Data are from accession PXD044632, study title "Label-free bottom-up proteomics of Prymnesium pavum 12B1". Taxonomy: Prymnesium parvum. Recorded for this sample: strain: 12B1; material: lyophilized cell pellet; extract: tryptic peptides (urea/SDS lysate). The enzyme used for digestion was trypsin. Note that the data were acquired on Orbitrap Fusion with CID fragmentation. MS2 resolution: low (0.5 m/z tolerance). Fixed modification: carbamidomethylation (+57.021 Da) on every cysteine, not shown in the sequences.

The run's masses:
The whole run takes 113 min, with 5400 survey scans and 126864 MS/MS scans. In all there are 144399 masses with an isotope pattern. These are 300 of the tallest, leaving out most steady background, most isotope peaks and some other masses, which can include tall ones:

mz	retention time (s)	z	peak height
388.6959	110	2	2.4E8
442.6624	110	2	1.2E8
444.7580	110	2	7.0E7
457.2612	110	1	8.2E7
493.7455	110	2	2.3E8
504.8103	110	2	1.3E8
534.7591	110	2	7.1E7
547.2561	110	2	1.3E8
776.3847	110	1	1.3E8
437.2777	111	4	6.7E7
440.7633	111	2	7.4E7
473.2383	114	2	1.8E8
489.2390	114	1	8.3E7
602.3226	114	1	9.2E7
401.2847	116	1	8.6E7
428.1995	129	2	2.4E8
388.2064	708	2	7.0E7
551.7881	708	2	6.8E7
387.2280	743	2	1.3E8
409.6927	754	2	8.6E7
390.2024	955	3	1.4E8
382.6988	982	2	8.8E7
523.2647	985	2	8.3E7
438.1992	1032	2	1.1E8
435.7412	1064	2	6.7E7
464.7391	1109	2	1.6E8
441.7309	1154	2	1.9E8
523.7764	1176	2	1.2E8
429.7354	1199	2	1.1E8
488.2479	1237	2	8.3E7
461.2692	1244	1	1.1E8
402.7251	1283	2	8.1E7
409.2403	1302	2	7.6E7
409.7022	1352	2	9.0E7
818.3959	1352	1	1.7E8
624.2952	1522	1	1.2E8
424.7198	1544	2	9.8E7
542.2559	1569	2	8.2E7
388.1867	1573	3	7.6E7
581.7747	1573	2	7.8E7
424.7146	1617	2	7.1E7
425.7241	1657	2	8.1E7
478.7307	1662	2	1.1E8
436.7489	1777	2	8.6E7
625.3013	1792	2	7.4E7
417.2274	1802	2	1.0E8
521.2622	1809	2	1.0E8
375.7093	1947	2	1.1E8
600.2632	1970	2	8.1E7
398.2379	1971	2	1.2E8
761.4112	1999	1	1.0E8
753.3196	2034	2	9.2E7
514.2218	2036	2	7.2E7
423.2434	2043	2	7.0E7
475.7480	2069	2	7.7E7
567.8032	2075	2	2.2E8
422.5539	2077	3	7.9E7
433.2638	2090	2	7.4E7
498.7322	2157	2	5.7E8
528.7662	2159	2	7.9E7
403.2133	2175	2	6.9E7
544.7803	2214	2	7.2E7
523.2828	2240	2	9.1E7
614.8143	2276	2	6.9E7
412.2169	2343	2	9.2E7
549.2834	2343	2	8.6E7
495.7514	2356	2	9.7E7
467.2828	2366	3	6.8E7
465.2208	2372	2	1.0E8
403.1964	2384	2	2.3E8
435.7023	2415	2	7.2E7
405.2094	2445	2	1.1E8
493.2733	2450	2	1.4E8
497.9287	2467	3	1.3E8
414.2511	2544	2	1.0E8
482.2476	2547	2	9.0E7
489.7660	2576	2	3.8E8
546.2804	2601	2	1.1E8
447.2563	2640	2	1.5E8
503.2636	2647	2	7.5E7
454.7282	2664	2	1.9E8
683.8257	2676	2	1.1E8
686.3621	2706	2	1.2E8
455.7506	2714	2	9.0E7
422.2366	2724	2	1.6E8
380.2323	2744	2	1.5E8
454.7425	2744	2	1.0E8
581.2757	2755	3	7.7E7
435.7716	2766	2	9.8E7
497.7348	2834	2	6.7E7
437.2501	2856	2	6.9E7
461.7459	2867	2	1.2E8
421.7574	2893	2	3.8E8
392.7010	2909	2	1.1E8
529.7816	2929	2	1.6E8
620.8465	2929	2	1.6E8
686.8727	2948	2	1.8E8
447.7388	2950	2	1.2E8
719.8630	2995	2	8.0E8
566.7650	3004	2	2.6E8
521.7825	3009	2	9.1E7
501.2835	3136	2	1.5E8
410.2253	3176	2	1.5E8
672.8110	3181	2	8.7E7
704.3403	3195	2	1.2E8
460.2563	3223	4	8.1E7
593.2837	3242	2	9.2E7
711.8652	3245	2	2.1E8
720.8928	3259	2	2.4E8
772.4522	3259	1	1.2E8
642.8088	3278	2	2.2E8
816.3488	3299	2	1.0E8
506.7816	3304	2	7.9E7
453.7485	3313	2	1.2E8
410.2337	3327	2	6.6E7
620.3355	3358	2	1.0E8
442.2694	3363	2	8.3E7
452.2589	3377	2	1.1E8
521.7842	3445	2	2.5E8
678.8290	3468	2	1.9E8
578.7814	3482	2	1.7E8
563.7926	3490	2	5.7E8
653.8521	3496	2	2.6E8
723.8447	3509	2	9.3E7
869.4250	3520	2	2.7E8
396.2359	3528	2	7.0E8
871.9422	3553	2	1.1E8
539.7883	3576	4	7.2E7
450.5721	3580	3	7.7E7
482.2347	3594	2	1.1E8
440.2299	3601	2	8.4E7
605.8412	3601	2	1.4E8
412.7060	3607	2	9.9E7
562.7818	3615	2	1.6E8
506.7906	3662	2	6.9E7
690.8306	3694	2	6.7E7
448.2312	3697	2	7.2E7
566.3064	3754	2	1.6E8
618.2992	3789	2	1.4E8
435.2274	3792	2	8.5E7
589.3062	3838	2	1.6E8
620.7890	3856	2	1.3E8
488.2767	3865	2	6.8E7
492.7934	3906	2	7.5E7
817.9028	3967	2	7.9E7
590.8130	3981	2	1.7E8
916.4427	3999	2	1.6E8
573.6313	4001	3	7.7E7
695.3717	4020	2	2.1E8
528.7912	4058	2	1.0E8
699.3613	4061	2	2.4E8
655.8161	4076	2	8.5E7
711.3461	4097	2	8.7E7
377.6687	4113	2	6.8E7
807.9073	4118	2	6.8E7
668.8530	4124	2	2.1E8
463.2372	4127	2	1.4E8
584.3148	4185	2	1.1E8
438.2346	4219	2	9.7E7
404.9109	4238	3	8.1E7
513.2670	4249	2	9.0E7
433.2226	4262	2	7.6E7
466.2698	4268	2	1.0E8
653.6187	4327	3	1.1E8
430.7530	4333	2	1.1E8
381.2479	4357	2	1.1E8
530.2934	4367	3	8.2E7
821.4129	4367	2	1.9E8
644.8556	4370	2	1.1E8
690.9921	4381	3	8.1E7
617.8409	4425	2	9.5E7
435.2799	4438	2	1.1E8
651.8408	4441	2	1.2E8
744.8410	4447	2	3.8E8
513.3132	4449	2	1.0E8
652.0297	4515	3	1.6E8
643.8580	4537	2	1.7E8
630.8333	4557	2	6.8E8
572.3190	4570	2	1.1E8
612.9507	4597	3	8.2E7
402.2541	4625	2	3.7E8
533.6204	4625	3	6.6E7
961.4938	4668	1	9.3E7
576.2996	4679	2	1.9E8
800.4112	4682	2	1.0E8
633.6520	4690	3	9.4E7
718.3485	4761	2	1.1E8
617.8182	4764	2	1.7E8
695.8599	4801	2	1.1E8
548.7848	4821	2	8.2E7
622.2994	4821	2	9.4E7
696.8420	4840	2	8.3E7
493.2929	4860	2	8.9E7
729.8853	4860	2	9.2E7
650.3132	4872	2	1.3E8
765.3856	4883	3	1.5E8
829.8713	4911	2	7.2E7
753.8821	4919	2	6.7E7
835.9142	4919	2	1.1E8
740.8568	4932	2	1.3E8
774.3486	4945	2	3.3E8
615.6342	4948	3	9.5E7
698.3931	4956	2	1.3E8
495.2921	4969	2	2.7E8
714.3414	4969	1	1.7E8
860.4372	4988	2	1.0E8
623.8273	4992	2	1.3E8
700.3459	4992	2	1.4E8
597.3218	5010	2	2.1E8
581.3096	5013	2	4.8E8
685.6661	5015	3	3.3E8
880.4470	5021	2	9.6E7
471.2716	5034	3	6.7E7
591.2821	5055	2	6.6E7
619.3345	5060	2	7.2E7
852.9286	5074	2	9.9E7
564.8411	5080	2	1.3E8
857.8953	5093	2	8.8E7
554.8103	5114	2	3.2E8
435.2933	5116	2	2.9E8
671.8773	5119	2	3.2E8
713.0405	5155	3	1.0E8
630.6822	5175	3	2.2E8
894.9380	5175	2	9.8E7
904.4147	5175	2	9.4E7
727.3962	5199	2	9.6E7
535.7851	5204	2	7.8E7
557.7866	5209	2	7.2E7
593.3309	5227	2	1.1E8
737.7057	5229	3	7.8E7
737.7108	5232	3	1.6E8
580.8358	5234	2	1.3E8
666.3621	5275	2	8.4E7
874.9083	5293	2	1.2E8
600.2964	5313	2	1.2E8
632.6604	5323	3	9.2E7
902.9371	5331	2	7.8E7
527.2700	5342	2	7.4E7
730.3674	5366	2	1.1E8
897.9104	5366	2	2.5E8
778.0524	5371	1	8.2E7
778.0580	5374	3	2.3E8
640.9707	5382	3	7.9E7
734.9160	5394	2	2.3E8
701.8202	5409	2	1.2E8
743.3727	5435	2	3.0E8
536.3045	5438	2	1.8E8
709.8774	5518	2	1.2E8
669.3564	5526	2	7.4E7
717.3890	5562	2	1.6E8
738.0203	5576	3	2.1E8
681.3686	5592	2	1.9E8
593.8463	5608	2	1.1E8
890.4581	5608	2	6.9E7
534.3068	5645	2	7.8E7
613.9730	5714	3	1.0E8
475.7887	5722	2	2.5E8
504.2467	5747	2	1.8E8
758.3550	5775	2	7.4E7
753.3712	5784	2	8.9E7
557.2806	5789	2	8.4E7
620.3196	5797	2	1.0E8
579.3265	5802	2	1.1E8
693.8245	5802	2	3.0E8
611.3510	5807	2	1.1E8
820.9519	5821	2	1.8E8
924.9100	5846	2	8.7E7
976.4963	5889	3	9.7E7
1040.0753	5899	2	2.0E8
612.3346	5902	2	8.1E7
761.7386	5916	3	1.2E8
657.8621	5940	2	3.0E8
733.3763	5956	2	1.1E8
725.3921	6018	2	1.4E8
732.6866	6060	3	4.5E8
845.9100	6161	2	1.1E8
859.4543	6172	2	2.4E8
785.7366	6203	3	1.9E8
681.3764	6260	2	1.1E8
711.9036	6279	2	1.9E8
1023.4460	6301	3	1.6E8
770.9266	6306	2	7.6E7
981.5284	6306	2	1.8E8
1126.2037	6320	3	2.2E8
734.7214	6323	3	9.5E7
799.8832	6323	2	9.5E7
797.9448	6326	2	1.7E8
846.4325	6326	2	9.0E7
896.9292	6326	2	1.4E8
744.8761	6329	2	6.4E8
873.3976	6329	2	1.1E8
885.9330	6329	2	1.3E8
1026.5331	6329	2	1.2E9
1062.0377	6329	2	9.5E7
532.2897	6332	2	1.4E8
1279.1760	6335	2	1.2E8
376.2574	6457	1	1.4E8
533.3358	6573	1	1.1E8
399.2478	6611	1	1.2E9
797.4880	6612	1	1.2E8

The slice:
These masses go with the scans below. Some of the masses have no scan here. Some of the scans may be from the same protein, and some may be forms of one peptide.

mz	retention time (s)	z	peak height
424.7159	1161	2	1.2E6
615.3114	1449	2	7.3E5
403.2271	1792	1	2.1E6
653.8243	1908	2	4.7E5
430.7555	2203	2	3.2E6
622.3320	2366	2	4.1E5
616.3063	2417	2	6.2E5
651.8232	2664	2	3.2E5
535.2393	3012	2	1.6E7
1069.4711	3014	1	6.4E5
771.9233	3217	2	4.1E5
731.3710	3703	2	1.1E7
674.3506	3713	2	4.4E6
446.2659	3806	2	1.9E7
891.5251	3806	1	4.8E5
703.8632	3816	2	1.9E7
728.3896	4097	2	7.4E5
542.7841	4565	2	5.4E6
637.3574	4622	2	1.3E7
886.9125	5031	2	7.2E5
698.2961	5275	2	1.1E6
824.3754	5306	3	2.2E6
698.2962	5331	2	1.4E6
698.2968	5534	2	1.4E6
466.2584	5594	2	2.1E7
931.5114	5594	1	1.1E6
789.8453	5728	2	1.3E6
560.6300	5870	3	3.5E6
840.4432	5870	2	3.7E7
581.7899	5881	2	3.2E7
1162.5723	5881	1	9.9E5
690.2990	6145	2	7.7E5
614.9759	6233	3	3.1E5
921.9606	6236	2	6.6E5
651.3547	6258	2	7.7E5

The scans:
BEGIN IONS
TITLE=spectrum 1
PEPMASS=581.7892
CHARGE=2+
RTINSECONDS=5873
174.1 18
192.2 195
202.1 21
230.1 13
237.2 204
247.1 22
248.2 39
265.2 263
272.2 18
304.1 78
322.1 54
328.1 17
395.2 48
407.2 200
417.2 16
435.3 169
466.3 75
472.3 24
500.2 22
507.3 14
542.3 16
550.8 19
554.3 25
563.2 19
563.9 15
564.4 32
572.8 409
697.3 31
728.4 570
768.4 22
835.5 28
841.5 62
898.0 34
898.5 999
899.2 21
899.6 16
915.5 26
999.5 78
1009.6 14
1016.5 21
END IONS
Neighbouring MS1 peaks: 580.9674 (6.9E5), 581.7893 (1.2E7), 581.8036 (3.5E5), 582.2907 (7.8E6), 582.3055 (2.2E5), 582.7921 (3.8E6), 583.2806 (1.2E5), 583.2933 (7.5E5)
Proposed sequence: YTGLFDAFTK 0.99
From: Mitochondrial carrier protein (AB1Y20_003624, A0AB34J5C6)
Peak identities: 237.2 = a2; 247.1 = b2-H2O; 248.2 = y2; 265.2 = b2; 304.1 = b3-H2O; 322.1 = b3; 395.2 = y3; 407.2 = a4; 417.2 = b4-H2O; 435.3 = b4; 466.3 = y4; 500.2 = y9 2+; 554.3 = a5; 572.8 = prec-H2O 2+; 697.3 = b6; 728.4 = y6; 768.4 = b7; 841.5 = y7; 898.5 = y8; 915.5 = b8; 999.5 = y9; 1016.5 = b9

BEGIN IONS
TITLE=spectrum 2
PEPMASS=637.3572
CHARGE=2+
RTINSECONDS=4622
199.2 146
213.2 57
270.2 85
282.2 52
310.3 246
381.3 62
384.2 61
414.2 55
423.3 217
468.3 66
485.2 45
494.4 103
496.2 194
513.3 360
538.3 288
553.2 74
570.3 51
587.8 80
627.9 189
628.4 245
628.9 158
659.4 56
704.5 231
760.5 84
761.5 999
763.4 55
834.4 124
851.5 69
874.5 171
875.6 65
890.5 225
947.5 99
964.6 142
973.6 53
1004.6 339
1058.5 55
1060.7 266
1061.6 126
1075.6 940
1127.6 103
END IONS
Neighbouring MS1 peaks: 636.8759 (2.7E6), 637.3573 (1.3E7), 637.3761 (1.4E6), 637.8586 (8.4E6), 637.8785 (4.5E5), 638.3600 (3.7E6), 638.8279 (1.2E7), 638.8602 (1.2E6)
Proposed sequence: VVANEGPLALYK 0.99
From: Mitochondrial carrier protein (AB1Y20_003624, A0AB34J5C6)
Peak identities: 199.2 = b2; 270.2 = b3; 310.3 = y2; 381.3 = y7 2+; 384.2 = b4; 423.3 = y3; 485.2 = a5; 494.4 = y4; 496.2 = b5-NH3; 513.3 = b5; 538.3 = y10 2+; 553.2 = b6-NH3; 570.3 = b6; 587.8 = y11 2+; 628.4 = prec-H2O 2+; 704.5 = y6; 761.5 = y7; 763.4 = b8-NH3; 834.4 = b9-NH3; 851.5 = b9; 890.5 = y8; 947.5 = b10-NH3; 964.6 = b10; 1004.6 = y9; 1058.5 = y10-NH3; 1075.6 = y10; 1127.6 = b11

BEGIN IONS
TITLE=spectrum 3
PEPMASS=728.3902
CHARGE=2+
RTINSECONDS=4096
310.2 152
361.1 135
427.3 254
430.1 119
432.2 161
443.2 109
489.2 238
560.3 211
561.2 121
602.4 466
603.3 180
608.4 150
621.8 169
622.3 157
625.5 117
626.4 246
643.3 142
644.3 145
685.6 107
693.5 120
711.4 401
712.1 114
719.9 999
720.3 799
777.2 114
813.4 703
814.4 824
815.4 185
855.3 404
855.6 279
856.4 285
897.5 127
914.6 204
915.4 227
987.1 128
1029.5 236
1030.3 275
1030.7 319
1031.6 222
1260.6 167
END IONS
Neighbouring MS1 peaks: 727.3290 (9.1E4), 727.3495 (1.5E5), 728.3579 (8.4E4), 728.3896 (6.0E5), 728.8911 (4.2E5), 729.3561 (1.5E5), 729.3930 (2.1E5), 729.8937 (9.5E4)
Proposed sequence: ITLVDTPGVQAGER 0.99
From: Dynamin-type G domain-containing protein (AB1Y20_022046, A0AB34JHU4)
Peak identities: 310.2 = b3-H2O; 361.1 = y3; 427.3 = b4; 432.2 = y4; 560.3 = y5; 625.5 = b6-H2O; 626.4 = b6-NH3; 643.3 = b6; 719.9 = prec-H2O 2+; 720.3 = prec-NH3 2+; 813.4 = y8; 897.5 = y9-NH3; 914.6 = y9; 1029.5 = y10

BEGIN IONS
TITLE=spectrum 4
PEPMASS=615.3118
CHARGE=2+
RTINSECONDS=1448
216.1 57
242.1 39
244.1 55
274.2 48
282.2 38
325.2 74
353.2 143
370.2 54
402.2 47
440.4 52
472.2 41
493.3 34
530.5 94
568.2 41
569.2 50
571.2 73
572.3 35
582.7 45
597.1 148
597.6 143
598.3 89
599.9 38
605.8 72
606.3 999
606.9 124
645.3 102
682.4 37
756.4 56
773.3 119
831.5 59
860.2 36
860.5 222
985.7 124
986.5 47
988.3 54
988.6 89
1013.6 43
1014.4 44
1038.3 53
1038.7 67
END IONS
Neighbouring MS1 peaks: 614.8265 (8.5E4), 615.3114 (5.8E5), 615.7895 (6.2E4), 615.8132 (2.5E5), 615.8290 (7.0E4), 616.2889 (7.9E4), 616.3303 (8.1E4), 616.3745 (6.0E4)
Proposed sequence: QLGASQDQQVR 0.99
From: PH domain-containing protein (AB1Y20_002444, A0AB34J7Z4)
Peak identities: 242.1 = b2; 274.2 = y2; 282.2 = b3-NH3; 353.2 = b4-NH3; 370.2 = b4; 402.2 = y3; 440.4 = b5-NH3; 530.5 = y4; 568.2 = b6-NH3; 606.3 = prec-H2O 2+; 645.3 = y5; 682.4 = b7-H2O; 756.4 = y6-NH3; 773.3 = y6; 860.5 = y7; 988.6 = y9; 1038.3 = b10-NH3

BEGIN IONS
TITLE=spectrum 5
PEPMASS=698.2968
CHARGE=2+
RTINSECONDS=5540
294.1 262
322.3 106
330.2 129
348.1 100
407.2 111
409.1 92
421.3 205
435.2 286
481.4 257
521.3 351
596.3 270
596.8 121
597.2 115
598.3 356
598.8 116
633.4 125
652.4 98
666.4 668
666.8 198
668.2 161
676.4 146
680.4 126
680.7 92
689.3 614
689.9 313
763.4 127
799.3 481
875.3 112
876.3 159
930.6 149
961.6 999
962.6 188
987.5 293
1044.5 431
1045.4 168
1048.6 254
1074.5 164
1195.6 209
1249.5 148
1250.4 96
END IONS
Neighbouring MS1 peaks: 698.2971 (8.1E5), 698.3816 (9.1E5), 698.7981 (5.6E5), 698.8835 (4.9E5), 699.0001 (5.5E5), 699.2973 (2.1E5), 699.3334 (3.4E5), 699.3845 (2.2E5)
Proposed sequence: FGFGGMM[Oxidation]MNIM[Oxidation]K 0.55; alternatively FGFGGMMM[Oxidation]NIM[Oxidation]K 0.40
Same sequence; the site is what is uncertain.
From: Mitochondrial carrier protein (AB1Y20_003624, A0AB34J5C6)
Peak identities (top candidate): 294.1 = y2; 407.2 = y3; 409.1 = b4; 521.3 = y4; 596.3 = y10 2+; 652.4 = y5; 689.3 = prec-H2O 2+; 799.3 = y6; 875.3 = b8; 987.5 = y8; 1044.5 = y9; 1045.4 = y9 13C; 1074.5 = a10; 1249.5 = b11; 1250.4 = b11 13C

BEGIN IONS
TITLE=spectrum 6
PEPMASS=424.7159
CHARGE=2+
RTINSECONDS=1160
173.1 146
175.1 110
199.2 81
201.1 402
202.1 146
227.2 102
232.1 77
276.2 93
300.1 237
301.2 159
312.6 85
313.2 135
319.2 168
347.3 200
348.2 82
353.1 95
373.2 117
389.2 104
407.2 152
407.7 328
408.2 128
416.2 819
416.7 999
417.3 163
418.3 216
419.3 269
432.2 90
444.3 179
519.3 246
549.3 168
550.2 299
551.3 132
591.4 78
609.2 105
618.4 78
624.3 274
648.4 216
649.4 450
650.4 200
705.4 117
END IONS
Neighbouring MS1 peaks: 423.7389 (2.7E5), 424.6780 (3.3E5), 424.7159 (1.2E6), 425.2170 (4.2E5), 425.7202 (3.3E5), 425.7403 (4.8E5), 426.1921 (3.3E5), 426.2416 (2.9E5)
Proposed sequence: AEVMAATR 0.99
From: 4-hydroxy-tetrahydrodipicolinate synthase (AB1Y20_006265, A0AB34J250)
Peak identities: 173.1 = a2; 175.1 = y1; 201.1 = b2; 276.2 = y2; 300.1 = b3; 347.3 = y3; 389.2 = y7 2+; 416.2 = prec-H2O 2+; 416.7 = prec-NH3 2+; 418.3 = y4; 549.3 = y5; 648.4 = y6

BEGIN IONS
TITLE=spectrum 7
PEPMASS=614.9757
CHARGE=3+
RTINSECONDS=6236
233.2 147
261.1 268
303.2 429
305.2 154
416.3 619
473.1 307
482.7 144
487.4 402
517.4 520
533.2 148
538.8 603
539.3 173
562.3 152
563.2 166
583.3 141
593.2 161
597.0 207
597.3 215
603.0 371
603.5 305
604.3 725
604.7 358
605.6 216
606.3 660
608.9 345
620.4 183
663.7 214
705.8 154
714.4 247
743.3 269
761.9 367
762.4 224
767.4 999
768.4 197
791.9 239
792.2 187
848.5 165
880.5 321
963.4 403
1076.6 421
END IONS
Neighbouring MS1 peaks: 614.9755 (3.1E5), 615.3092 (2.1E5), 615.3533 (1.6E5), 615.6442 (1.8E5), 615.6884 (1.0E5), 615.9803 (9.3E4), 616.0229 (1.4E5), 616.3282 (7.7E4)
Proposed sequence: FLEGDSAATALYSTLQR 0.99
From: SRCR domain-containing protein (AB1Y20_018474, A0AB34JRQ2)
Peak identities: 233.2 = a2; 261.1 = b2; 303.2 = y2; 416.3 = y3; 482.7 = b10 2+; 517.4 = y4; 538.8 = b11 2+; 562.3 = b5 or y10 2+; 604.3 = y5; 608.9 = prec-H2O 3+; 620.4 = b12 2+; 663.7 = b13 2+; 714.4 = b14 2+; 761.9 = b15-H2O 2+; 767.4 = y6; 768.4 = y6 13C; 791.9 = y15 2+; 848.5 = y16 2+; 880.5 = y7; 963.4 = b10; 1076.6 = b11

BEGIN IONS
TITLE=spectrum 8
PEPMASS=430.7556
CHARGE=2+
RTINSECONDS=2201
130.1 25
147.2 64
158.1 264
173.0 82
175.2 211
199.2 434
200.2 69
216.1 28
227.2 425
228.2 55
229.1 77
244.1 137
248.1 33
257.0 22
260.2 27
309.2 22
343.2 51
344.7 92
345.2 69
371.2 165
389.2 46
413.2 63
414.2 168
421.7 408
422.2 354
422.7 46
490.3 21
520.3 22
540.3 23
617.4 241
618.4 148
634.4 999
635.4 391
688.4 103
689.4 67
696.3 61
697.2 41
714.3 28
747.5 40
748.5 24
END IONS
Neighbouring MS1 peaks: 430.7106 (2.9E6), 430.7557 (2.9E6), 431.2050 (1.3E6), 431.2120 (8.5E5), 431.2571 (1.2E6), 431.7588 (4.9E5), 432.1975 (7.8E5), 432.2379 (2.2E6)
Proposed sequence: IIGSIETK 0.70
From: 14-3-3 domain-containing protein (AB1Y20_016960, A0AB34IBP5), if the peptide is right
Peak identities: 130.1 = y1-NH3; 147.2 = y1; 199.2 = a2; 227.2 = b2; 248.1 = y2; 371.2 = b4; 421.7 = prec-H2O 2+; 490.3 = y4; 617.4 = y6-NH3; 634.4 = y6; 635.4 = y6 13C; 696.3 = b7-H2O; 714.3 = b7; 747.5 = y7; 748.5 = y7 13C

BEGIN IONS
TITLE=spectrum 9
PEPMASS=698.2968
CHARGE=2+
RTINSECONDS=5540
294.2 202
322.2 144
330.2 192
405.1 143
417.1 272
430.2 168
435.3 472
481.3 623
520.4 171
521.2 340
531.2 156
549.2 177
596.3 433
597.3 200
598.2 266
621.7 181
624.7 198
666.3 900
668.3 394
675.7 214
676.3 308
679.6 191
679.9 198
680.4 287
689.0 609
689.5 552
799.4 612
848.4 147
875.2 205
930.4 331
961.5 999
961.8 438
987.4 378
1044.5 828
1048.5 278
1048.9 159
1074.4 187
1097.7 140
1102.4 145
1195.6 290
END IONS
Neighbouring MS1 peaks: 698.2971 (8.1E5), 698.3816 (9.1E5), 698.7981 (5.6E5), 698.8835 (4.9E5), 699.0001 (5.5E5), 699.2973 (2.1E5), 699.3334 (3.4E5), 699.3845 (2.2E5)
Proposed sequence: FGFGGMMM[Oxidation]NIM[Oxidation]K 0.95
From: Mitochondrial carrier protein (AB1Y20_003624, A0AB34J5C6)
Peak identities: 294.2 = y2; 521.2 = y4; 596.3 = y10 2+; 597.3 = b6; 624.7 = y11 2+; 668.3 = y5; 689.0 = prec-H2O 2+; 799.4 = y6; 875.2 = b8; 930.4 = y7; 987.4 = y8; 1044.5 = y9; 1074.4 = a10; 1102.4 = b10

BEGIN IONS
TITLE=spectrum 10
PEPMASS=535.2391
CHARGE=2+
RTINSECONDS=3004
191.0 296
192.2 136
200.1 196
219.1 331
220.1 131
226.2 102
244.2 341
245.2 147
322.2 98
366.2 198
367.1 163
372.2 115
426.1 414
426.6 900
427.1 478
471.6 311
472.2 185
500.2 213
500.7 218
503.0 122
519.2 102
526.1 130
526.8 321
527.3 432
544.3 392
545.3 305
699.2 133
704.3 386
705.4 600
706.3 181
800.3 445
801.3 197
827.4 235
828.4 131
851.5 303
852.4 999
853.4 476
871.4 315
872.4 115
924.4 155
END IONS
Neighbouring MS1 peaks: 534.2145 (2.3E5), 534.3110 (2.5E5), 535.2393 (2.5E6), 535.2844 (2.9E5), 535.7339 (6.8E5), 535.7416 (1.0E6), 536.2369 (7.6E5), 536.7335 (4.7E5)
Proposed sequence: AFFCGDQPK 0.99
From: Mitochondrial carrier protein (AB1Y20_003624, A0AB34J5C6)
Peak identities: 191.0 = a2; 219.1 = b2; 226.2 = y2-H2O; 244.2 = y2; 366.2 = b3; 372.2 = y3; 426.6 = y7 2+; 500.2 = y8 2+; 544.3 = y5; 704.3 = y6; 851.5 = y7

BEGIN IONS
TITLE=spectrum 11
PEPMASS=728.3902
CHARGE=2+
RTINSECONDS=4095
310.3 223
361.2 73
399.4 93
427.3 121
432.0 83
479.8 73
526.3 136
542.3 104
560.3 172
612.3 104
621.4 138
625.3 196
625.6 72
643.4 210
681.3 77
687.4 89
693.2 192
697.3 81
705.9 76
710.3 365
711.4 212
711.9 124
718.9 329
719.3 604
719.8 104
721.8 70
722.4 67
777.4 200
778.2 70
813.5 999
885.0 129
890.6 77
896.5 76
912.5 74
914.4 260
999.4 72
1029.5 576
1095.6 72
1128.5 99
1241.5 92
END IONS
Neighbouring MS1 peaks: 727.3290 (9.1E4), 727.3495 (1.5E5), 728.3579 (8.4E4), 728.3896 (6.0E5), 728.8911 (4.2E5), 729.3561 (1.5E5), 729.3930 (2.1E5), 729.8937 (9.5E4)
The same precursor as scan 3 and at about the same time. Recurring here: that scan's b4, b6, y3, y5, y8, y9 and y10.
Proposed sequence: ITLVDTPGVQAGER 0.99
From: Dynamin-type G domain-containing protein (AB1Y20_022046, A0AB34JHU4)
Peak identities: 310.3 = b3-H2O; 361.2 = y3; 399.4 = a4; 427.3 = b4; 542.3 = b5; 560.3 = y5; 621.4 = y12 2+; 625.3 = b6-H2O; 643.4 = b6; 719.3 = prec-H2O 2+; 722.4 = b7-H2O; 813.5 = y8; 914.4 = y9; 1029.5 = y10; 1095.6 = b11; 1128.5 = y11; 1241.5 = y12

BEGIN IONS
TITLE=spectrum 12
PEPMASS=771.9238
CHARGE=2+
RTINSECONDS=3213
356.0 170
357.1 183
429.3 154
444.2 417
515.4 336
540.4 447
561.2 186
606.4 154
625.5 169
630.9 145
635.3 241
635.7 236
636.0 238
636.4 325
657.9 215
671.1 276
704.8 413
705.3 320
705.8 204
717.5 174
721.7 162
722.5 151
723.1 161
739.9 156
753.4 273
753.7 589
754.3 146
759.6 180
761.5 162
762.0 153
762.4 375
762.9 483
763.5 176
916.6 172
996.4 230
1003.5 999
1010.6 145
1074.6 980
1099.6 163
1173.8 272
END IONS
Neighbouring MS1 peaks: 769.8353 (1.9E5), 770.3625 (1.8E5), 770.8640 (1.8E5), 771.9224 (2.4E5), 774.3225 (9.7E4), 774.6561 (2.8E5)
Proposed sequence: IGAQVASTQTAASPLK 0.90
From: Calcium-transporting ATPase (AB1Y20_008730, A0AB34IU29)
Peak identities: 357.1 = y3; 444.2 = y4; 515.4 = y5; 540.4 = b6; 762.9 = prec-H2O 2+; 916.6 = y9; 1003.5 = y10; 1010.6 = b11-H2O; 1074.6 = y11; 1099.6 = b12; 1173.8 = y12

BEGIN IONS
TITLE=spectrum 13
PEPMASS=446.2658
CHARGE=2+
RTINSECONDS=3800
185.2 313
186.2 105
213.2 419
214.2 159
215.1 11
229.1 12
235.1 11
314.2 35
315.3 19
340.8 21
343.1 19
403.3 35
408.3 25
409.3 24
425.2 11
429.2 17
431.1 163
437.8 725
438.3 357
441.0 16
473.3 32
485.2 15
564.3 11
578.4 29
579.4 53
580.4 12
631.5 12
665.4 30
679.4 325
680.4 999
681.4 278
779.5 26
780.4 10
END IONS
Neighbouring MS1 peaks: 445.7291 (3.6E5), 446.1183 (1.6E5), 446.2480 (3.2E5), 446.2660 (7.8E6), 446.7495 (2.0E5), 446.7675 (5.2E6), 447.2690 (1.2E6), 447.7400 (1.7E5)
Proposed sequence: IVTGIGGFK 0.90
From: Mitochondrial carrier protein (AB1Y20_003624, A0AB34J5C6)
Peak identities: 185.2 = a2; 213.2 = b2; 314.2 = b3; 408.3 = y4; 578.4 = y6; 679.4 = y7

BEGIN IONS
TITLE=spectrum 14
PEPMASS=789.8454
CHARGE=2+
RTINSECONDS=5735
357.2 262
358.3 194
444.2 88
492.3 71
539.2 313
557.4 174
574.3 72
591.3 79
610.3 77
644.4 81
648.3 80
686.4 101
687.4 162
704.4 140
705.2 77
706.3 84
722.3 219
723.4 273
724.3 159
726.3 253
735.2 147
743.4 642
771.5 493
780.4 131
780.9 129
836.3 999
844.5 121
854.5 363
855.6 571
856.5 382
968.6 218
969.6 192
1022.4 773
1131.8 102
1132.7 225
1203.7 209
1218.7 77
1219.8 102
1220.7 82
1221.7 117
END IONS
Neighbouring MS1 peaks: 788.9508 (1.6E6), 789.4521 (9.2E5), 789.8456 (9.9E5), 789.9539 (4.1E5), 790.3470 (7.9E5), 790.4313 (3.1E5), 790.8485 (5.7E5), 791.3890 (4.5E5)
Proposed sequence: DNLTLWTSDEQEQ 0.90
From: 14-3-3 domain-containing protein (AB1Y20_016960, A0AB34IBP5)
Peak identities: 444.2 = b4; 539.2 = b5-H2O; 557.4 = b5; 648.3 = y5; 726.3 = b6-NH3; 735.2 = y6; 743.4 = b6; 780.9 = prec-H2O 2+; 836.3 = y7; 844.5 = b7; 1022.4 = y8; 1218.7 = y10-H2O

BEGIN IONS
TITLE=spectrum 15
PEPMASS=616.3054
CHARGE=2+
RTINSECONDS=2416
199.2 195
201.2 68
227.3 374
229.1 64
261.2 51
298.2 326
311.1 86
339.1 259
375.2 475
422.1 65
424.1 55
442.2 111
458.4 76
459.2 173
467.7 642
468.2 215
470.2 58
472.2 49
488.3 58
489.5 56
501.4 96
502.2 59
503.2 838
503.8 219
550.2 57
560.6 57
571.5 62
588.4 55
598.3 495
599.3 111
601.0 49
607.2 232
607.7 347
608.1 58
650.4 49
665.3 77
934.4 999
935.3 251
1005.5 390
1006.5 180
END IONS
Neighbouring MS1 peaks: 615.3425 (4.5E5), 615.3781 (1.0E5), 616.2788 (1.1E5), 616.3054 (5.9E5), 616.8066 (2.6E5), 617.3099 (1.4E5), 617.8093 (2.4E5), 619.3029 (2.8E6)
Proposed sequence: LLAPTDAQSCR 0.99
From: SRCR domain-containing protein (AB1Y20_018474, A0AB34JRQ2)
Peak identities: 199.2 = a2; 227.3 = b2; 298.2 = b3; 311.1 = y5 2+; 422.1 = y3; 467.7 = y8 2+; 503.2 = y9 2+; 550.2 = y4; 607.7 = prec-H2O 2+; 934.4 = y8; 935.3 = y8 13C; 1005.5 = y9; 1006.5 = y9 13C

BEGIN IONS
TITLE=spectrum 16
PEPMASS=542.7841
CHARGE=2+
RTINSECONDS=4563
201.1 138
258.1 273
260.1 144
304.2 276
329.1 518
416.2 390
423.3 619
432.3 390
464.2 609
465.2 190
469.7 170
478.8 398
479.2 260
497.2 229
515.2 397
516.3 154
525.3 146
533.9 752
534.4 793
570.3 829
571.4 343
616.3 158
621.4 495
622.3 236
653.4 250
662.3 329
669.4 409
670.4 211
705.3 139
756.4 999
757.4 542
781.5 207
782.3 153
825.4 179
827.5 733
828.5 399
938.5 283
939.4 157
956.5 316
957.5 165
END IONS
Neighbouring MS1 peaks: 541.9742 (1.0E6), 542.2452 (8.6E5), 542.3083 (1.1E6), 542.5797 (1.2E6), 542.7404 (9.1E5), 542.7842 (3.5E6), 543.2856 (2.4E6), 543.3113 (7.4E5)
Proposed sequence: GAEASVFYLK 0.99
From: 14-3-3 domain-containing protein (AB1Y20_016960, A0AB34IBP5)
Peak identities: 258.1 = b3; 260.1 = y2; 329.1 = b4; 416.2 = b5; 423.3 = y3; 478.8 = y8 2+; 497.2 = b6-H2O; 515.2 = b6; 516.3 = b6 13C; 533.9 = prec-H2O 2+; 570.3 = y4; 571.4 = y4 13C; 662.3 = b7; 669.4 = y5; 670.4 = y5 13C; 756.4 = y6; 757.4 = y6 13C; 825.4 = b8; 827.5 = y7; 828.5 = y7 13C; 938.5 = b9; 939.4 = b9 13C; 956.5 = y8; 957.5 = y8 13C

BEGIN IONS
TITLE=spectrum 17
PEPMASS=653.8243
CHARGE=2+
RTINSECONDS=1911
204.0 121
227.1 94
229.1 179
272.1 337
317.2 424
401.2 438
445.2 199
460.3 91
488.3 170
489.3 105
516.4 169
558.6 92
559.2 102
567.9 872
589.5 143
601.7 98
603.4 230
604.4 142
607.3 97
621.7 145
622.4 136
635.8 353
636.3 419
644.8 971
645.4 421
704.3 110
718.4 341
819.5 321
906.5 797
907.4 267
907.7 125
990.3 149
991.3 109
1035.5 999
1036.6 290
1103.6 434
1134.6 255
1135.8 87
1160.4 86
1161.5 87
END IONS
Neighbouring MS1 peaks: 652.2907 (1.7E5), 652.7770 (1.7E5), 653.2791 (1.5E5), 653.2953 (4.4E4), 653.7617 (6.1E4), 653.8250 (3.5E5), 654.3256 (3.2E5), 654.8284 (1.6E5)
Proposed sequence: TAVESTDSAQLGK 0.99
From: Dynamin-type G domain-containing protein (AB1Y20_022046, A0AB34JHU4)
Peak identities: 272.1 = b3; 317.2 = y3; 401.2 = b4; 445.2 = y4; 460.3 = a5; 488.3 = b5; 516.4 = y5; 567.9 = y11 2+; 589.5 = b6; 603.4 = y6; 644.8 = prec-H2O 2+; 704.3 = b7; 718.4 = y7; 819.5 = y8; 906.5 = y9; 907.4 = y9 13C; 1035.5 = y10; 1036.6 = y10 13C; 1103.6 = b11; 1134.6 = y11; 1135.8 = y11 13C; 1160.4 = b12

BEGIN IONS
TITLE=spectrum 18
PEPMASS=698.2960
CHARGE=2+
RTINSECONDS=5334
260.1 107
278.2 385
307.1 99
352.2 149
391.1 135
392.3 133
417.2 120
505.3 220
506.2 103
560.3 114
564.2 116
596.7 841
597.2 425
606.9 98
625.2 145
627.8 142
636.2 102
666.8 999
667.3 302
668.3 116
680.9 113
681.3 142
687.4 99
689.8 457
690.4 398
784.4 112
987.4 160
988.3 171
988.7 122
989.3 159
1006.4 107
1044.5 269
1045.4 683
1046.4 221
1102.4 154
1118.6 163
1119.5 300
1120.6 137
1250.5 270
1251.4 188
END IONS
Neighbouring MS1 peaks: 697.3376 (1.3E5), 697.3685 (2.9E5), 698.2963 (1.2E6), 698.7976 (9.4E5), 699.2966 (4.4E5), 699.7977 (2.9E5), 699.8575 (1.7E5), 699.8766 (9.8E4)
Proposed sequence: FGFGGM[Oxidation]M[Oxidation]MNIMK 0.85; alternatively FGFGGMM[Oxidation]M[Oxidation]NIMK 0.05
Same sequence; the site is what is uncertain.
From: Mitochondrial carrier protein (AB1Y20_003624, A0AB34J5C6)
Peak identities (top candidate): 260.1 = y2-H2O; 278.2 = y2; 352.2 = b3; 391.1 = b4-H2O or y3; 505.3 = y4; 596.7 = y10 2+; 636.2 = y5; 987.4 = y8 or b9-H2O; 988.3 = b9-NH3; 1044.5 = y9; 1118.6 = b10

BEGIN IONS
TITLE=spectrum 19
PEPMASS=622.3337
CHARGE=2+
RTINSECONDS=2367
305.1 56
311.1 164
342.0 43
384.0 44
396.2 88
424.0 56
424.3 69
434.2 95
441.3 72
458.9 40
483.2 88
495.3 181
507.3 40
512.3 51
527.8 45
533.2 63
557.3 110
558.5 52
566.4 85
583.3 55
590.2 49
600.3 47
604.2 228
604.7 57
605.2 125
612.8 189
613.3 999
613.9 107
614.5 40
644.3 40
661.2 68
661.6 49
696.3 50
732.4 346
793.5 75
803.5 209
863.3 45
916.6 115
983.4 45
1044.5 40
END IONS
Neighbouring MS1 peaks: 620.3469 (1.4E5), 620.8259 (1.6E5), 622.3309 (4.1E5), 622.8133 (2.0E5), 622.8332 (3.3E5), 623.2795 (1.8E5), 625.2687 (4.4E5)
Proposed sequence: QAQLAAQVEASK 0.99
From: PH domain-containing protein (AB1Y20_002444, A0AB34J7Z4)
Peak identities: 305.1 = y3; 311.1 = b3-NH3; 424.3 = b4-NH3; 434.2 = y4; 441.3 = b4; 458.9 = y9 2+; 495.3 = b5-NH3; 512.3 = b5; 533.2 = y5; 566.4 = b6-NH3; 583.3 = b6; 613.3 = prec-H2O 2+; 644.3 = y6-NH3; 661.2 = y6; 732.4 = y7; 793.5 = b8-NH3; 803.5 = y8; 916.6 = y9; 1044.5 = y10

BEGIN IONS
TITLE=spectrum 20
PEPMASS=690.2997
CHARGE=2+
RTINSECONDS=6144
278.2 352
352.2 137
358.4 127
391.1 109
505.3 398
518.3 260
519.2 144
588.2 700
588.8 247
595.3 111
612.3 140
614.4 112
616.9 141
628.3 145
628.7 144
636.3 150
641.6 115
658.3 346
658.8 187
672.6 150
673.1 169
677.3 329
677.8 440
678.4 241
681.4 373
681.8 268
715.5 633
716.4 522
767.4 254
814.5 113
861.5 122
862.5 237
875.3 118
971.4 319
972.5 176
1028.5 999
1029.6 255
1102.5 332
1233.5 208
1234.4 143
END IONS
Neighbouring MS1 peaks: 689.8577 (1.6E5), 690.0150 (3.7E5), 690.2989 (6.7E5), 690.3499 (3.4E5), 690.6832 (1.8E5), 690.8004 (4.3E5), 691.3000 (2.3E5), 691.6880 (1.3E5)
Against scan 18, the neutral mass is about 15.99 Da lighter. Shared peaks include that scan's b3, y2, y4 and y5. Shifted by that mass: scan 18's b10 to 1102.5, y9 to 1028.5.
Proposed sequence: FGFGGM[Oxidation]MMNIMK 0.98
From: Mitochondrial carrier protein (AB1Y20_003624, A0AB34J5C6)
Peak identities: 278.2 = y2; 352.2 = b3; 391.1 = b4-H2O or y3; 505.3 = y4; 588.2 = y10 2+; 595.3 = b6-H2O; 616.9 = y11 2+; 636.3 = y5; 681.4 = prec-H2O 2+; 767.4 = y6; 875.3 = b8; 971.4 = y8; 972.5 = y8 13C; 1028.5 = y9; 1029.6 = y9 13C; 1102.5 = b10; 1233.5 = b11; 1234.4 = b11 13C

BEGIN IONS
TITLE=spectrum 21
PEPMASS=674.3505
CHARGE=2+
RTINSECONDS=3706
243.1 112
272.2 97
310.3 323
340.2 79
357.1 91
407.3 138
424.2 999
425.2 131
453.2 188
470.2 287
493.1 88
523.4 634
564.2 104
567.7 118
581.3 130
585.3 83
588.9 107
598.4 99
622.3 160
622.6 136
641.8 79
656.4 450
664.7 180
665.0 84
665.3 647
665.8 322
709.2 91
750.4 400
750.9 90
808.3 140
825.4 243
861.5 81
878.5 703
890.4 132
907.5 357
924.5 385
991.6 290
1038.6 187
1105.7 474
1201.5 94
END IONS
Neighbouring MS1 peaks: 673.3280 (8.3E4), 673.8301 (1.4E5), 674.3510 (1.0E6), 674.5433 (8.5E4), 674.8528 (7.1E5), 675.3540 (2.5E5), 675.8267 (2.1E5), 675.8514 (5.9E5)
Proposed sequence: NGANLQQVVNYK 0.99
From: 14-3-3 domain-containing protein (AB1Y20_016960, A0AB34IBP5)
Peak identities: 243.1 = b3; 310.3 = y2; 340.2 = b4-NH3; 357.1 = b4; 407.3 = y3-NH3; 424.2 = y3; 425.2 = y3 13C; 453.2 = b5-NH3; 470.2 = b5; 523.4 = y4; 581.3 = b6-NH3; 588.9 = y10 2+; 598.4 = b6; 622.3 = y5; 665.3 = prec-H2O 2+; 750.4 = y6; 808.3 = b8-NH3; 825.4 = b8; 861.5 = y7-NH3; 878.5 = y7; 907.5 = b9-NH3; 924.5 = b9; 991.6 = y8; 1038.6 = b10; 1105.7 = y9; 1201.5 = b11

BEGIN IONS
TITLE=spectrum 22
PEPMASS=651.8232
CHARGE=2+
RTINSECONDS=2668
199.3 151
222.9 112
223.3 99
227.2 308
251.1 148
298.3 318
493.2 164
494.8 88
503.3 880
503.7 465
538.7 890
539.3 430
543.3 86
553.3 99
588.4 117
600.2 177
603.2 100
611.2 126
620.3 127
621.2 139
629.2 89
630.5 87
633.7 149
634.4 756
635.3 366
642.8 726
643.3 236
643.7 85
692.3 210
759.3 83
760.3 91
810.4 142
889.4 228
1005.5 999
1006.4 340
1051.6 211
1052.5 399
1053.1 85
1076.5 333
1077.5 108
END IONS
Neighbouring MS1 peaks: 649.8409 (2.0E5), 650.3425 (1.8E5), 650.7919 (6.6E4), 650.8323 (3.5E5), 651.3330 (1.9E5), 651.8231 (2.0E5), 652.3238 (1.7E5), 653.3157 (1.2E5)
Relative to scan 15, the neutral mass is about 71.04 Da heavier. Shared peaks include scan 15's b2 and b3. Shifted by that mass, divided by the ion's charge: scan 15's y3 to 493.2 (y4 here), y4 to 621.2 (y5 here), y8 to 1005.5 (y9 here), y8 2+ to 503.3 (y9 2+ here), y9 to 1076.5 (y10 here).
Proposed sequence: LLAPTDAQSCRA 0.90
From: SRCR domain-containing protein (AB1Y20_018474, A0AB34JRQ2)
Peak identities: 199.3 = a2; 227.2 = b2; 298.3 = b3; 493.2 = y4; 503.3 = y9 2+; 538.7 = y10 2+; 611.2 = b6; 621.2 = y5; 642.8 = prec-H2O 2+; 692.3 = y6; 810.4 = b8; 1005.5 = y9; 1006.4 = y9 13C; 1076.5 = y10; 1077.5 = y10 13C

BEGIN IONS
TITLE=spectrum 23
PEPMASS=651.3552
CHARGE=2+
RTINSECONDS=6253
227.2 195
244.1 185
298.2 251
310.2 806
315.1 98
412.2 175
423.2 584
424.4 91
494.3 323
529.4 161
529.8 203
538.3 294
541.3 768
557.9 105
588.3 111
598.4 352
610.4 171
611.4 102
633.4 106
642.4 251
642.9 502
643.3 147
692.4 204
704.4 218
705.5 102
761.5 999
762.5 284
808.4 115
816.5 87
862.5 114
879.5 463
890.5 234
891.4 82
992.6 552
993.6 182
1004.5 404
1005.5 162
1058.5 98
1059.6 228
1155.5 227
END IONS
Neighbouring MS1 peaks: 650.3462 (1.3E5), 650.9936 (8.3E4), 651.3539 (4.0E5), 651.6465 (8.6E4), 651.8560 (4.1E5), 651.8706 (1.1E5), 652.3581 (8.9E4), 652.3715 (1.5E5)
Relative to scan 2, this peptide measures about 28.00 Da heavier. The peaks in common include that scan's y2, y3, y4, y6, y7, y8, y9 and y10 2+. Shifted by that mass: scan 2's b2 to 227.2, b3 to 298.2, b4 to 412.2, b5 to 541.3, b6 to 598.4.
Proposed sequence: [Formyl]-VVANEGPLALYK 0.90
From: Mitochondrial carrier protein (AB1Y20_003624, A0AB34J5C6)
Peak identities: 227.2 = b2; 298.2 = b3; 310.2 = y2; 412.2 = b4; 423.2 = y3; 424.4 = y3 13C; 494.3 = y4; 529.4 = y10-H2O 2+; 538.3 = y10 2+; 541.3 = b5; 588.3 = y11 2+; 598.4 = b6; 642.4 = prec-H2O 2+; 704.4 = y6; 705.5 = y6 13C; 761.5 = y7; 762.5 = y7 13C; 808.4 = b8; 862.5 = b9-NH3; 879.5 = b9; 890.5 = y8; 891.4 = y8 13C; 992.6 = b10; 993.6 = b10 13C; 1004.5 = y9; 1005.5 = y9 13C; 1058.5 = y10-NH3; 1155.5 = b11

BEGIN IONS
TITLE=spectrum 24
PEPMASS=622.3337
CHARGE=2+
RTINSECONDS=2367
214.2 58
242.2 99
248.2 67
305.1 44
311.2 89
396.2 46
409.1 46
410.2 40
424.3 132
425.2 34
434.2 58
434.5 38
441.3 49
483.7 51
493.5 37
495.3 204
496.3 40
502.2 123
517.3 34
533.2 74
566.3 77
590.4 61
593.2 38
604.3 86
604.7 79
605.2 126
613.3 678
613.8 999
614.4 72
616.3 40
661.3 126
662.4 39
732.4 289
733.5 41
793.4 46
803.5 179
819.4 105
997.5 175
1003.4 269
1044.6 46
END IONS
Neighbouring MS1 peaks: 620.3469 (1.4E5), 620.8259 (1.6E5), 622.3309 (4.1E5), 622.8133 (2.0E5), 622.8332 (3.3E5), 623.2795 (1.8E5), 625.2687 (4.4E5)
The same precursor as scan 19 and at about the same time. Shared peaks include that scan's b4, y3, y4, y5, y6, y7, y8 and y10.
Proposed sequence: QAQLAAQVEASK 0.99
From: PH domain-containing protein (AB1Y20_002444, A0AB34J7Z4)
Peak identities: 305.1 = y3; 311.2 = b3-NH3; 424.3 = b4-NH3; 425.2 = b4-NH3 13C; 434.2 = y4; 441.3 = b4; 495.3 = b5-NH3; 496.3 = b5-NH3 13C; 533.2 = y5; 566.3 = b6-NH3; 613.8 = prec-H2O 2+; 661.3 = y6; 662.4 = y6 13C; 732.4 = y7; 733.5 = y7 13C; 793.4 = b8-NH3; 803.5 = y8; 1044.6 = y10

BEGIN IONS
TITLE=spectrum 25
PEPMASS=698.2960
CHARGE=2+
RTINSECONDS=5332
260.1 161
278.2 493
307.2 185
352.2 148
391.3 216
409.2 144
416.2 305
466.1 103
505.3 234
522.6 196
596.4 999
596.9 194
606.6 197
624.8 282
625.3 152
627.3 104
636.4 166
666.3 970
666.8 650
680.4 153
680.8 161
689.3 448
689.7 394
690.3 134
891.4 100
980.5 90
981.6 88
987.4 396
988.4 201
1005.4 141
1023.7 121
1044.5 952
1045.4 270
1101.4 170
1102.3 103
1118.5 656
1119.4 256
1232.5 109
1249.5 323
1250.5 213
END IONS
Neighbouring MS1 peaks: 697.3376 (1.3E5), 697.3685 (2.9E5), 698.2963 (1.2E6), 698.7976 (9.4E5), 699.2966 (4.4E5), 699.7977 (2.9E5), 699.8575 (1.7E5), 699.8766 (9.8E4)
Same precursor as scan 18 and at about the same time. Recurring here: scan 18's b3, b10, y2, y4, y5, y9 and y10 2+.
Proposed sequence: FGFGGM[Oxidation]M[Oxidation]MNIMK 0.95
From: Mitochondrial carrier protein (AB1Y20_003624, A0AB34J5C6)
Peak identities: 260.1 = y2-H2O; 278.2 = y2; 352.2 = b3; 391.3 = y3; 409.2 = b4; 466.1 = b5; 505.3 = y4; 596.4 = y10 2+; 624.8 = y11 2+; 636.4 = y5; 689.3 = prec-H2O 2+; 891.4 = b8; 987.4 = y8; 1005.4 = b9; 1044.5 = y9; 1045.4 = y9 13C; 1101.4 = b10-NH3; 1102.3 = b10-NH3 13C; 1118.5 = b10; 1119.4 = b10 13C; 1232.5 = b11-NH3; 1249.5 = b11; 1250.5 = b11 13C

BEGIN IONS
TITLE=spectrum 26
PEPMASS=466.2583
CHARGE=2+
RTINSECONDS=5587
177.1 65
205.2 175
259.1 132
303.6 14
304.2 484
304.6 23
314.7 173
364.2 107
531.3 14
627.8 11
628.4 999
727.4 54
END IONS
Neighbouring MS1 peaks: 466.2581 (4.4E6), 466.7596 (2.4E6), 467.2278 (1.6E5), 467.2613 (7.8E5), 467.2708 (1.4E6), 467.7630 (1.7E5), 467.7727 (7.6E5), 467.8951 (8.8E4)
Proposed sequence: GFVPGWLR 0.90
From: Mitochondrial carrier protein (AB1Y20_003624, A0AB34J5C6)
Peak identities: 177.1 = a2; 205.2 = b2; 304.2 = b3; 314.7 = y5 2+; 364.2 = y6 2+; 531.3 = y4; 628.4 = y5; 727.4 = y6

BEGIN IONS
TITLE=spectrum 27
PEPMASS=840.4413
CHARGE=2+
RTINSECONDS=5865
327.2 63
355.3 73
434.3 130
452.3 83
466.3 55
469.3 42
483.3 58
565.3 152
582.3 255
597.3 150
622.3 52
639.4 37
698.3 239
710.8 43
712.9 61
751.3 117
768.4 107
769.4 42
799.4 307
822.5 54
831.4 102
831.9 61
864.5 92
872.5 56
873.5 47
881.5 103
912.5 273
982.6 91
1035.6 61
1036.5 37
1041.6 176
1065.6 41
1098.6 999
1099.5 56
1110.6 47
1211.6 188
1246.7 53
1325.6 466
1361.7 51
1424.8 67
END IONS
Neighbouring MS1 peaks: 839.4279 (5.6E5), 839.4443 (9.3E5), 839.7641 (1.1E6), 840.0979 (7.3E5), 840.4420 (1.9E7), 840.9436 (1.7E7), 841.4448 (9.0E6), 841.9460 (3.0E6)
Proposed sequence: AALVNLGELTTYDTAK 0.99
From: Mitochondrial carrier protein (AB1Y20_003624, A0AB34J5C6)
Peak identities: 327.2 = a4; 355.3 = b4; 434.3 = y4; 452.3 = b5-NH3; 469.3 = b5; 565.3 = b6-NH3; 582.3 = b6; 597.3 = y5; 622.3 = b7-NH3; 639.4 = b7; 698.3 = y6; 712.9 = y13 2+; 751.3 = b8-NH3; 768.4 = b8; 769.4 = b8 13C; 799.4 = y7; 831.4 = prec-H2O 2+; 864.5 = b9-NH3; 881.5 = b9; 912.5 = y8; 982.6 = b10; 1041.6 = y9; 1065.6 = b11-H2O; 1098.6 = y10; 1099.5 = y10 13C; 1211.6 = y11; 1246.7 = b12; 1325.6 = y12; 1361.7 = b13; 1424.8 = y13

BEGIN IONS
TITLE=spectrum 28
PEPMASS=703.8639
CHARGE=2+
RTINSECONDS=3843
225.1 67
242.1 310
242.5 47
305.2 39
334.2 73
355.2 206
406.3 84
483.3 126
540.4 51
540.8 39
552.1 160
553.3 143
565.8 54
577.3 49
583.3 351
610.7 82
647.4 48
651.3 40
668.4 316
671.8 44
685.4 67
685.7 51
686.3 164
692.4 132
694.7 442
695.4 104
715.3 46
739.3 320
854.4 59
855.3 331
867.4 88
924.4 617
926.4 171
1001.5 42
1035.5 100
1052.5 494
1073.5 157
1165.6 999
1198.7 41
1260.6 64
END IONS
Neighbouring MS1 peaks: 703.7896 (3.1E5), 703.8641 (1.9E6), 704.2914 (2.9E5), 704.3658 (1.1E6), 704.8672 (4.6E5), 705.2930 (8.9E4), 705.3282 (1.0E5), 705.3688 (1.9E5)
Proposed sequence: LQLQGQADFTGTK 0.99
From: Mitochondrial carrier protein (AB1Y20_003624, A0AB34J5C6)
Peak identities: 225.1 = b2-NH3; 242.1 = b2; 305.2 = y3; 355.2 = b3; 406.3 = y4; 483.3 = b4; 540.4 = b5; 553.3 = y5; 583.3 = y11 2+; 647.4 = y12 2+; 668.4 = y6 or b6; 694.7 = prec-H2O 2+; 739.3 = y7; 854.4 = b8; 867.4 = y8; 924.4 = y9; 1001.5 = b9; 1035.5 = y10-NH3; 1052.5 = y10; 1165.6 = y11; 1260.6 = b12

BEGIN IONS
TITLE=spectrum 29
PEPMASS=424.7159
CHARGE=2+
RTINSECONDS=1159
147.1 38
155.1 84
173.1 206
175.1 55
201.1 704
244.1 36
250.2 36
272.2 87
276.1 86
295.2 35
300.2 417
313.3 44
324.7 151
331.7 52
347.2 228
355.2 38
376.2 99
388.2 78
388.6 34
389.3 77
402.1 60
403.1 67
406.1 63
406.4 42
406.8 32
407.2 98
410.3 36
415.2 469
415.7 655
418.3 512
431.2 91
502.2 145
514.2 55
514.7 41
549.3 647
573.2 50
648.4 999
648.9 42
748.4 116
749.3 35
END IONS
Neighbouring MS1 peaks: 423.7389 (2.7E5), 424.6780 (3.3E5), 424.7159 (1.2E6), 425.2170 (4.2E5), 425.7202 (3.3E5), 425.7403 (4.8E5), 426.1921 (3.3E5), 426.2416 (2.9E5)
Same precursor as scan 6 and at about the same time. Shared peaks include scan 6's b2, b3, y1, y2, y3, y4, y5 and y6.
Proposed sequence: AEVMAATR 0.99
From: 4-hydroxy-tetrahydrodipicolinate synthase (AB1Y20_006265, A0AB34J250)
Peak identities: 173.1 = a2; 175.1 = y1; 201.1 = b2; 272.2 = a3; 276.1 = y2; 300.2 = b3; 324.7 = y6 2+; 347.2 = y3; 415.7 = prec-H2O 2+; 418.3 = y4; 431.2 = b4; 502.2 = b5; 549.3 = y5; 573.2 = b6; 648.4 = y6

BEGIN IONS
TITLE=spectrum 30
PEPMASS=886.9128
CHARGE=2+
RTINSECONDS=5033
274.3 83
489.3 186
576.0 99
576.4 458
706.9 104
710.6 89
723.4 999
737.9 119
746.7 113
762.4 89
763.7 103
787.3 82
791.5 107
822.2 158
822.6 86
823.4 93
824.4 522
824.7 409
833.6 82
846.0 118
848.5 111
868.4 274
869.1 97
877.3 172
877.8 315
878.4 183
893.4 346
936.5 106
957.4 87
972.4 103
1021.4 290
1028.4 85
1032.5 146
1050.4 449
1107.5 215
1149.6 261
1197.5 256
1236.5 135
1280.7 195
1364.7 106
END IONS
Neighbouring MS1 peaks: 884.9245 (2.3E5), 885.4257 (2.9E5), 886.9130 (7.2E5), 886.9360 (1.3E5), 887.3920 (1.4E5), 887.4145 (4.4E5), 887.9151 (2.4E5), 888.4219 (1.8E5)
Proposed sequence: YSELMQQAVFSNEAR 0.99
From: Transmembrane 9 superfamily member (AB1Y20_019943, A0AB34JWM3)
Peak identities: 489.3 = y4; 576.4 = y5; 723.4 = y6; 822.2 = y7; 877.8 = prec-H2O 2+; 893.4 = y8; 1021.4 = y9; 1032.5 = b9-H2O; 1050.4 = b9; 1149.6 = y10; 1197.5 = b10; 1280.7 = y11

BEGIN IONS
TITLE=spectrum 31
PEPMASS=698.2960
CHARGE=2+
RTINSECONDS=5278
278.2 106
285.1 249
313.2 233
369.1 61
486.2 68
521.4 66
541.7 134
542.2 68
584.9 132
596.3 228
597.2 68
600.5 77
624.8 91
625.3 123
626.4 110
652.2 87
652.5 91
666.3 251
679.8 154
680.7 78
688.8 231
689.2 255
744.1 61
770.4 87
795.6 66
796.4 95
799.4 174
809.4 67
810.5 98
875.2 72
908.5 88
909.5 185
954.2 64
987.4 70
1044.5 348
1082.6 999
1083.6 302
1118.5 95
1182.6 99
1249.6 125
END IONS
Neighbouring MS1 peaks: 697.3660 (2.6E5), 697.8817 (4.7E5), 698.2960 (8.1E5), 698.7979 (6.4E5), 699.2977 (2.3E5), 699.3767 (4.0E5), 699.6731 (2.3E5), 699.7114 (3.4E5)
The same precursor as scan 18. A modification may sit on another residue here, which would move the fragments between the two sites. Recurring here: that scan's b10, y2, y9 and y10 2+.
Proposed sequence: FGFGGMM[Oxidation]M[Oxidation]NIMK 0.70; alternatively FGFGGMM[Oxidation]MNIM[Oxidation]K 0.25
Same sequence; the site is what is uncertain.
From: Mitochondrial carrier protein (AB1Y20_003624, A0AB34J5C6)
Peak identities (top candidate): 278.2 = y2; 596.3 = y10 2+; 624.8 = y11 2+; 652.5 = y5; 689.2 = prec-H2O 2+; 799.4 = y6; 1044.5 = y9; 1118.5 = b10; 1249.6 = b11

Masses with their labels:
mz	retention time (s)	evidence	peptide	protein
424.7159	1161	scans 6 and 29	AEVMAATR	4-hydroxy-tetrahydrodipicolinate synthase (A0AB34J250)
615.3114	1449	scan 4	QLGASQDQQVR	PH domain-containing protein (A0AB34J7Z4)
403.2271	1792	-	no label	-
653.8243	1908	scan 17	TAVESTDSAQLGK	Dynamin-type G domain-containing protein (A0AB34JHU4)
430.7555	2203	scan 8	IIGSIETK (uncertain)	14-3-3 domain-containing protein (A0AB34IBP5), if the peptide is right
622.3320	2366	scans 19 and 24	QAQLAAQVEASK	PH domain-containing protein (A0AB34J7Z4)
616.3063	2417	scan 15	LLAPTDAQSCR	SRCR domain-containing protein (A0AB34JRQ2)
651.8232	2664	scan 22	LLAPTDAQSCRA	SRCR domain-containing protein (A0AB34JRQ2)
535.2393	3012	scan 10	AFFCGDQPK	Mitochondrial carrier protein (A0AB34J5C6)
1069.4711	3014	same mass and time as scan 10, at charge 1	AFFCGDQPK	Mitochondrial carrier protein (A0AB34J5C6)
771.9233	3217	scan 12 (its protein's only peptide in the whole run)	IGAQVASTQTAASPLK	Calcium-transporting ATPase (A0AB34IU29) (rests on one peptide)
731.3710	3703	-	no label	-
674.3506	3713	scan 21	NGANLQQVVNYK	14-3-3 domain-containing protein (A0AB34IBP5)
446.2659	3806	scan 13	IVTGIGGFK	Mitochondrial carrier protein (A0AB34J5C6)
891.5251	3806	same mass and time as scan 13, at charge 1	IVTGIGGFK	Mitochondrial carrier protein (A0AB34J5C6)
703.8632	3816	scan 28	LQLQGQADFTGTK	Mitochondrial carrier protein (A0AB34J5C6)
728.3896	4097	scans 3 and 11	ITLVDTPGVQAGER	Dynamin-type G domain-containing protein (A0AB34JHU4)
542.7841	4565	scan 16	GAEASVFYLK	14-3-3 domain-containing protein (A0AB34IBP5)
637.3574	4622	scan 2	VVANEGPLALYK	Mitochondrial carrier protein (A0AB34J5C6)
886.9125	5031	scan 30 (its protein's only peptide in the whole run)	YSELMQQAVFSNEAR	Transmembrane 9 superfamily member (A0AB34JWM3) (rests on one peptide)
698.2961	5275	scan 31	FGFGGMM[Oxidation]M[Oxidation]NIMK (site uncertain)	Mitochondrial carrier protein (A0AB34J5C6)
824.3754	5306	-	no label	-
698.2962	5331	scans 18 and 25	FGFGGM[Oxidation]M[Oxidation]MNIMK	Mitochondrial carrier protein (A0AB34J5C6)
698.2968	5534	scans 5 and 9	FGFGGMMM[Oxidation]NIM[Oxidation]K	Mitochondrial carrier protein (A0AB34J5C6)
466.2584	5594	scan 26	GFVPGWLR	Mitochondrial carrier protein (A0AB34J5C6)
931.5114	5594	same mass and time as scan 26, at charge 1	GFVPGWLR	Mitochondrial carrier protein (A0AB34J5C6)
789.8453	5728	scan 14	DNLTLWTSDEQEQ	14-3-3 domain-containing protein (A0AB34IBP5)
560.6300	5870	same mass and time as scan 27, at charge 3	AALVNLGELTTYDTAK	Mitochondrial carrier protein (A0AB34J5C6)
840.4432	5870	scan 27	AALVNLGELTTYDTAK	Mitochondrial carrier protein (A0AB34J5C6)
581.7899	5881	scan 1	YTGLFDAFTK	Mitochondrial carrier protein (A0AB34J5C6)
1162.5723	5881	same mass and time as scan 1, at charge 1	YTGLFDAFTK	Mitochondrial carrier protein (A0AB34J5C6)
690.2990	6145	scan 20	FGFGGM[Oxidation]MMNIMK	Mitochondrial carrier protein (A0AB34J5C6)
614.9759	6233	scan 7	FLEGDSAATALYSTLQR	SRCR domain-containing protein (A0AB34JRQ2)
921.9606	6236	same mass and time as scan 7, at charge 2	FLEGDSAATALYSTLQR	SRCR domain-containing protein (A0AB34JRQ2)
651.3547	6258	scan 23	[Formyl]-VVANEGPLALYK	Mitochondrial carrier protein (A0AB34J5C6)

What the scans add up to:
- Scans 1, 2, 5, 9, 10, 13, 18, 20, 23, 25, 26, 27, 28 and 31: 8 peptides of Mitochondrial carrier protein (AB1Y20_003624, A0AB34J5C6). These scans cover residues 74-98, 132-140, 190-199, 220-235, 297-316 and 333-341 of its 341 residues.
- Scans 3, 11 and 17: 2 peptides of Dynamin-type G domain-containing protein (AB1Y20_022046, A0AB34JHU4). These scans cover residues 193-206 and 718-730 of its 765 residues.
- Scans 4, 19 and 24: 2 peptides of PH domain-containing protein (AB1Y20_002444, A0AB34J7Z4). These scans cover residues 740-750 and 788-799 of its 1331 residues.
- Scans 7, 15 and 22: 3 peptides of SRCR domain-containing protein (AB1Y20_018474, A0AB34JRQ2). These scans cover residues 327-343 and 566-577 of its 577 residues.
- Scans 14, 16 and 21: 3 peptides of 14-3-3 domain-containing protein (AB1Y20_016960, A0AB34IBP5). These scans cover residues 78-89, 117-126 and 228-240 of its 240 residues. Scan 8 may belong here too.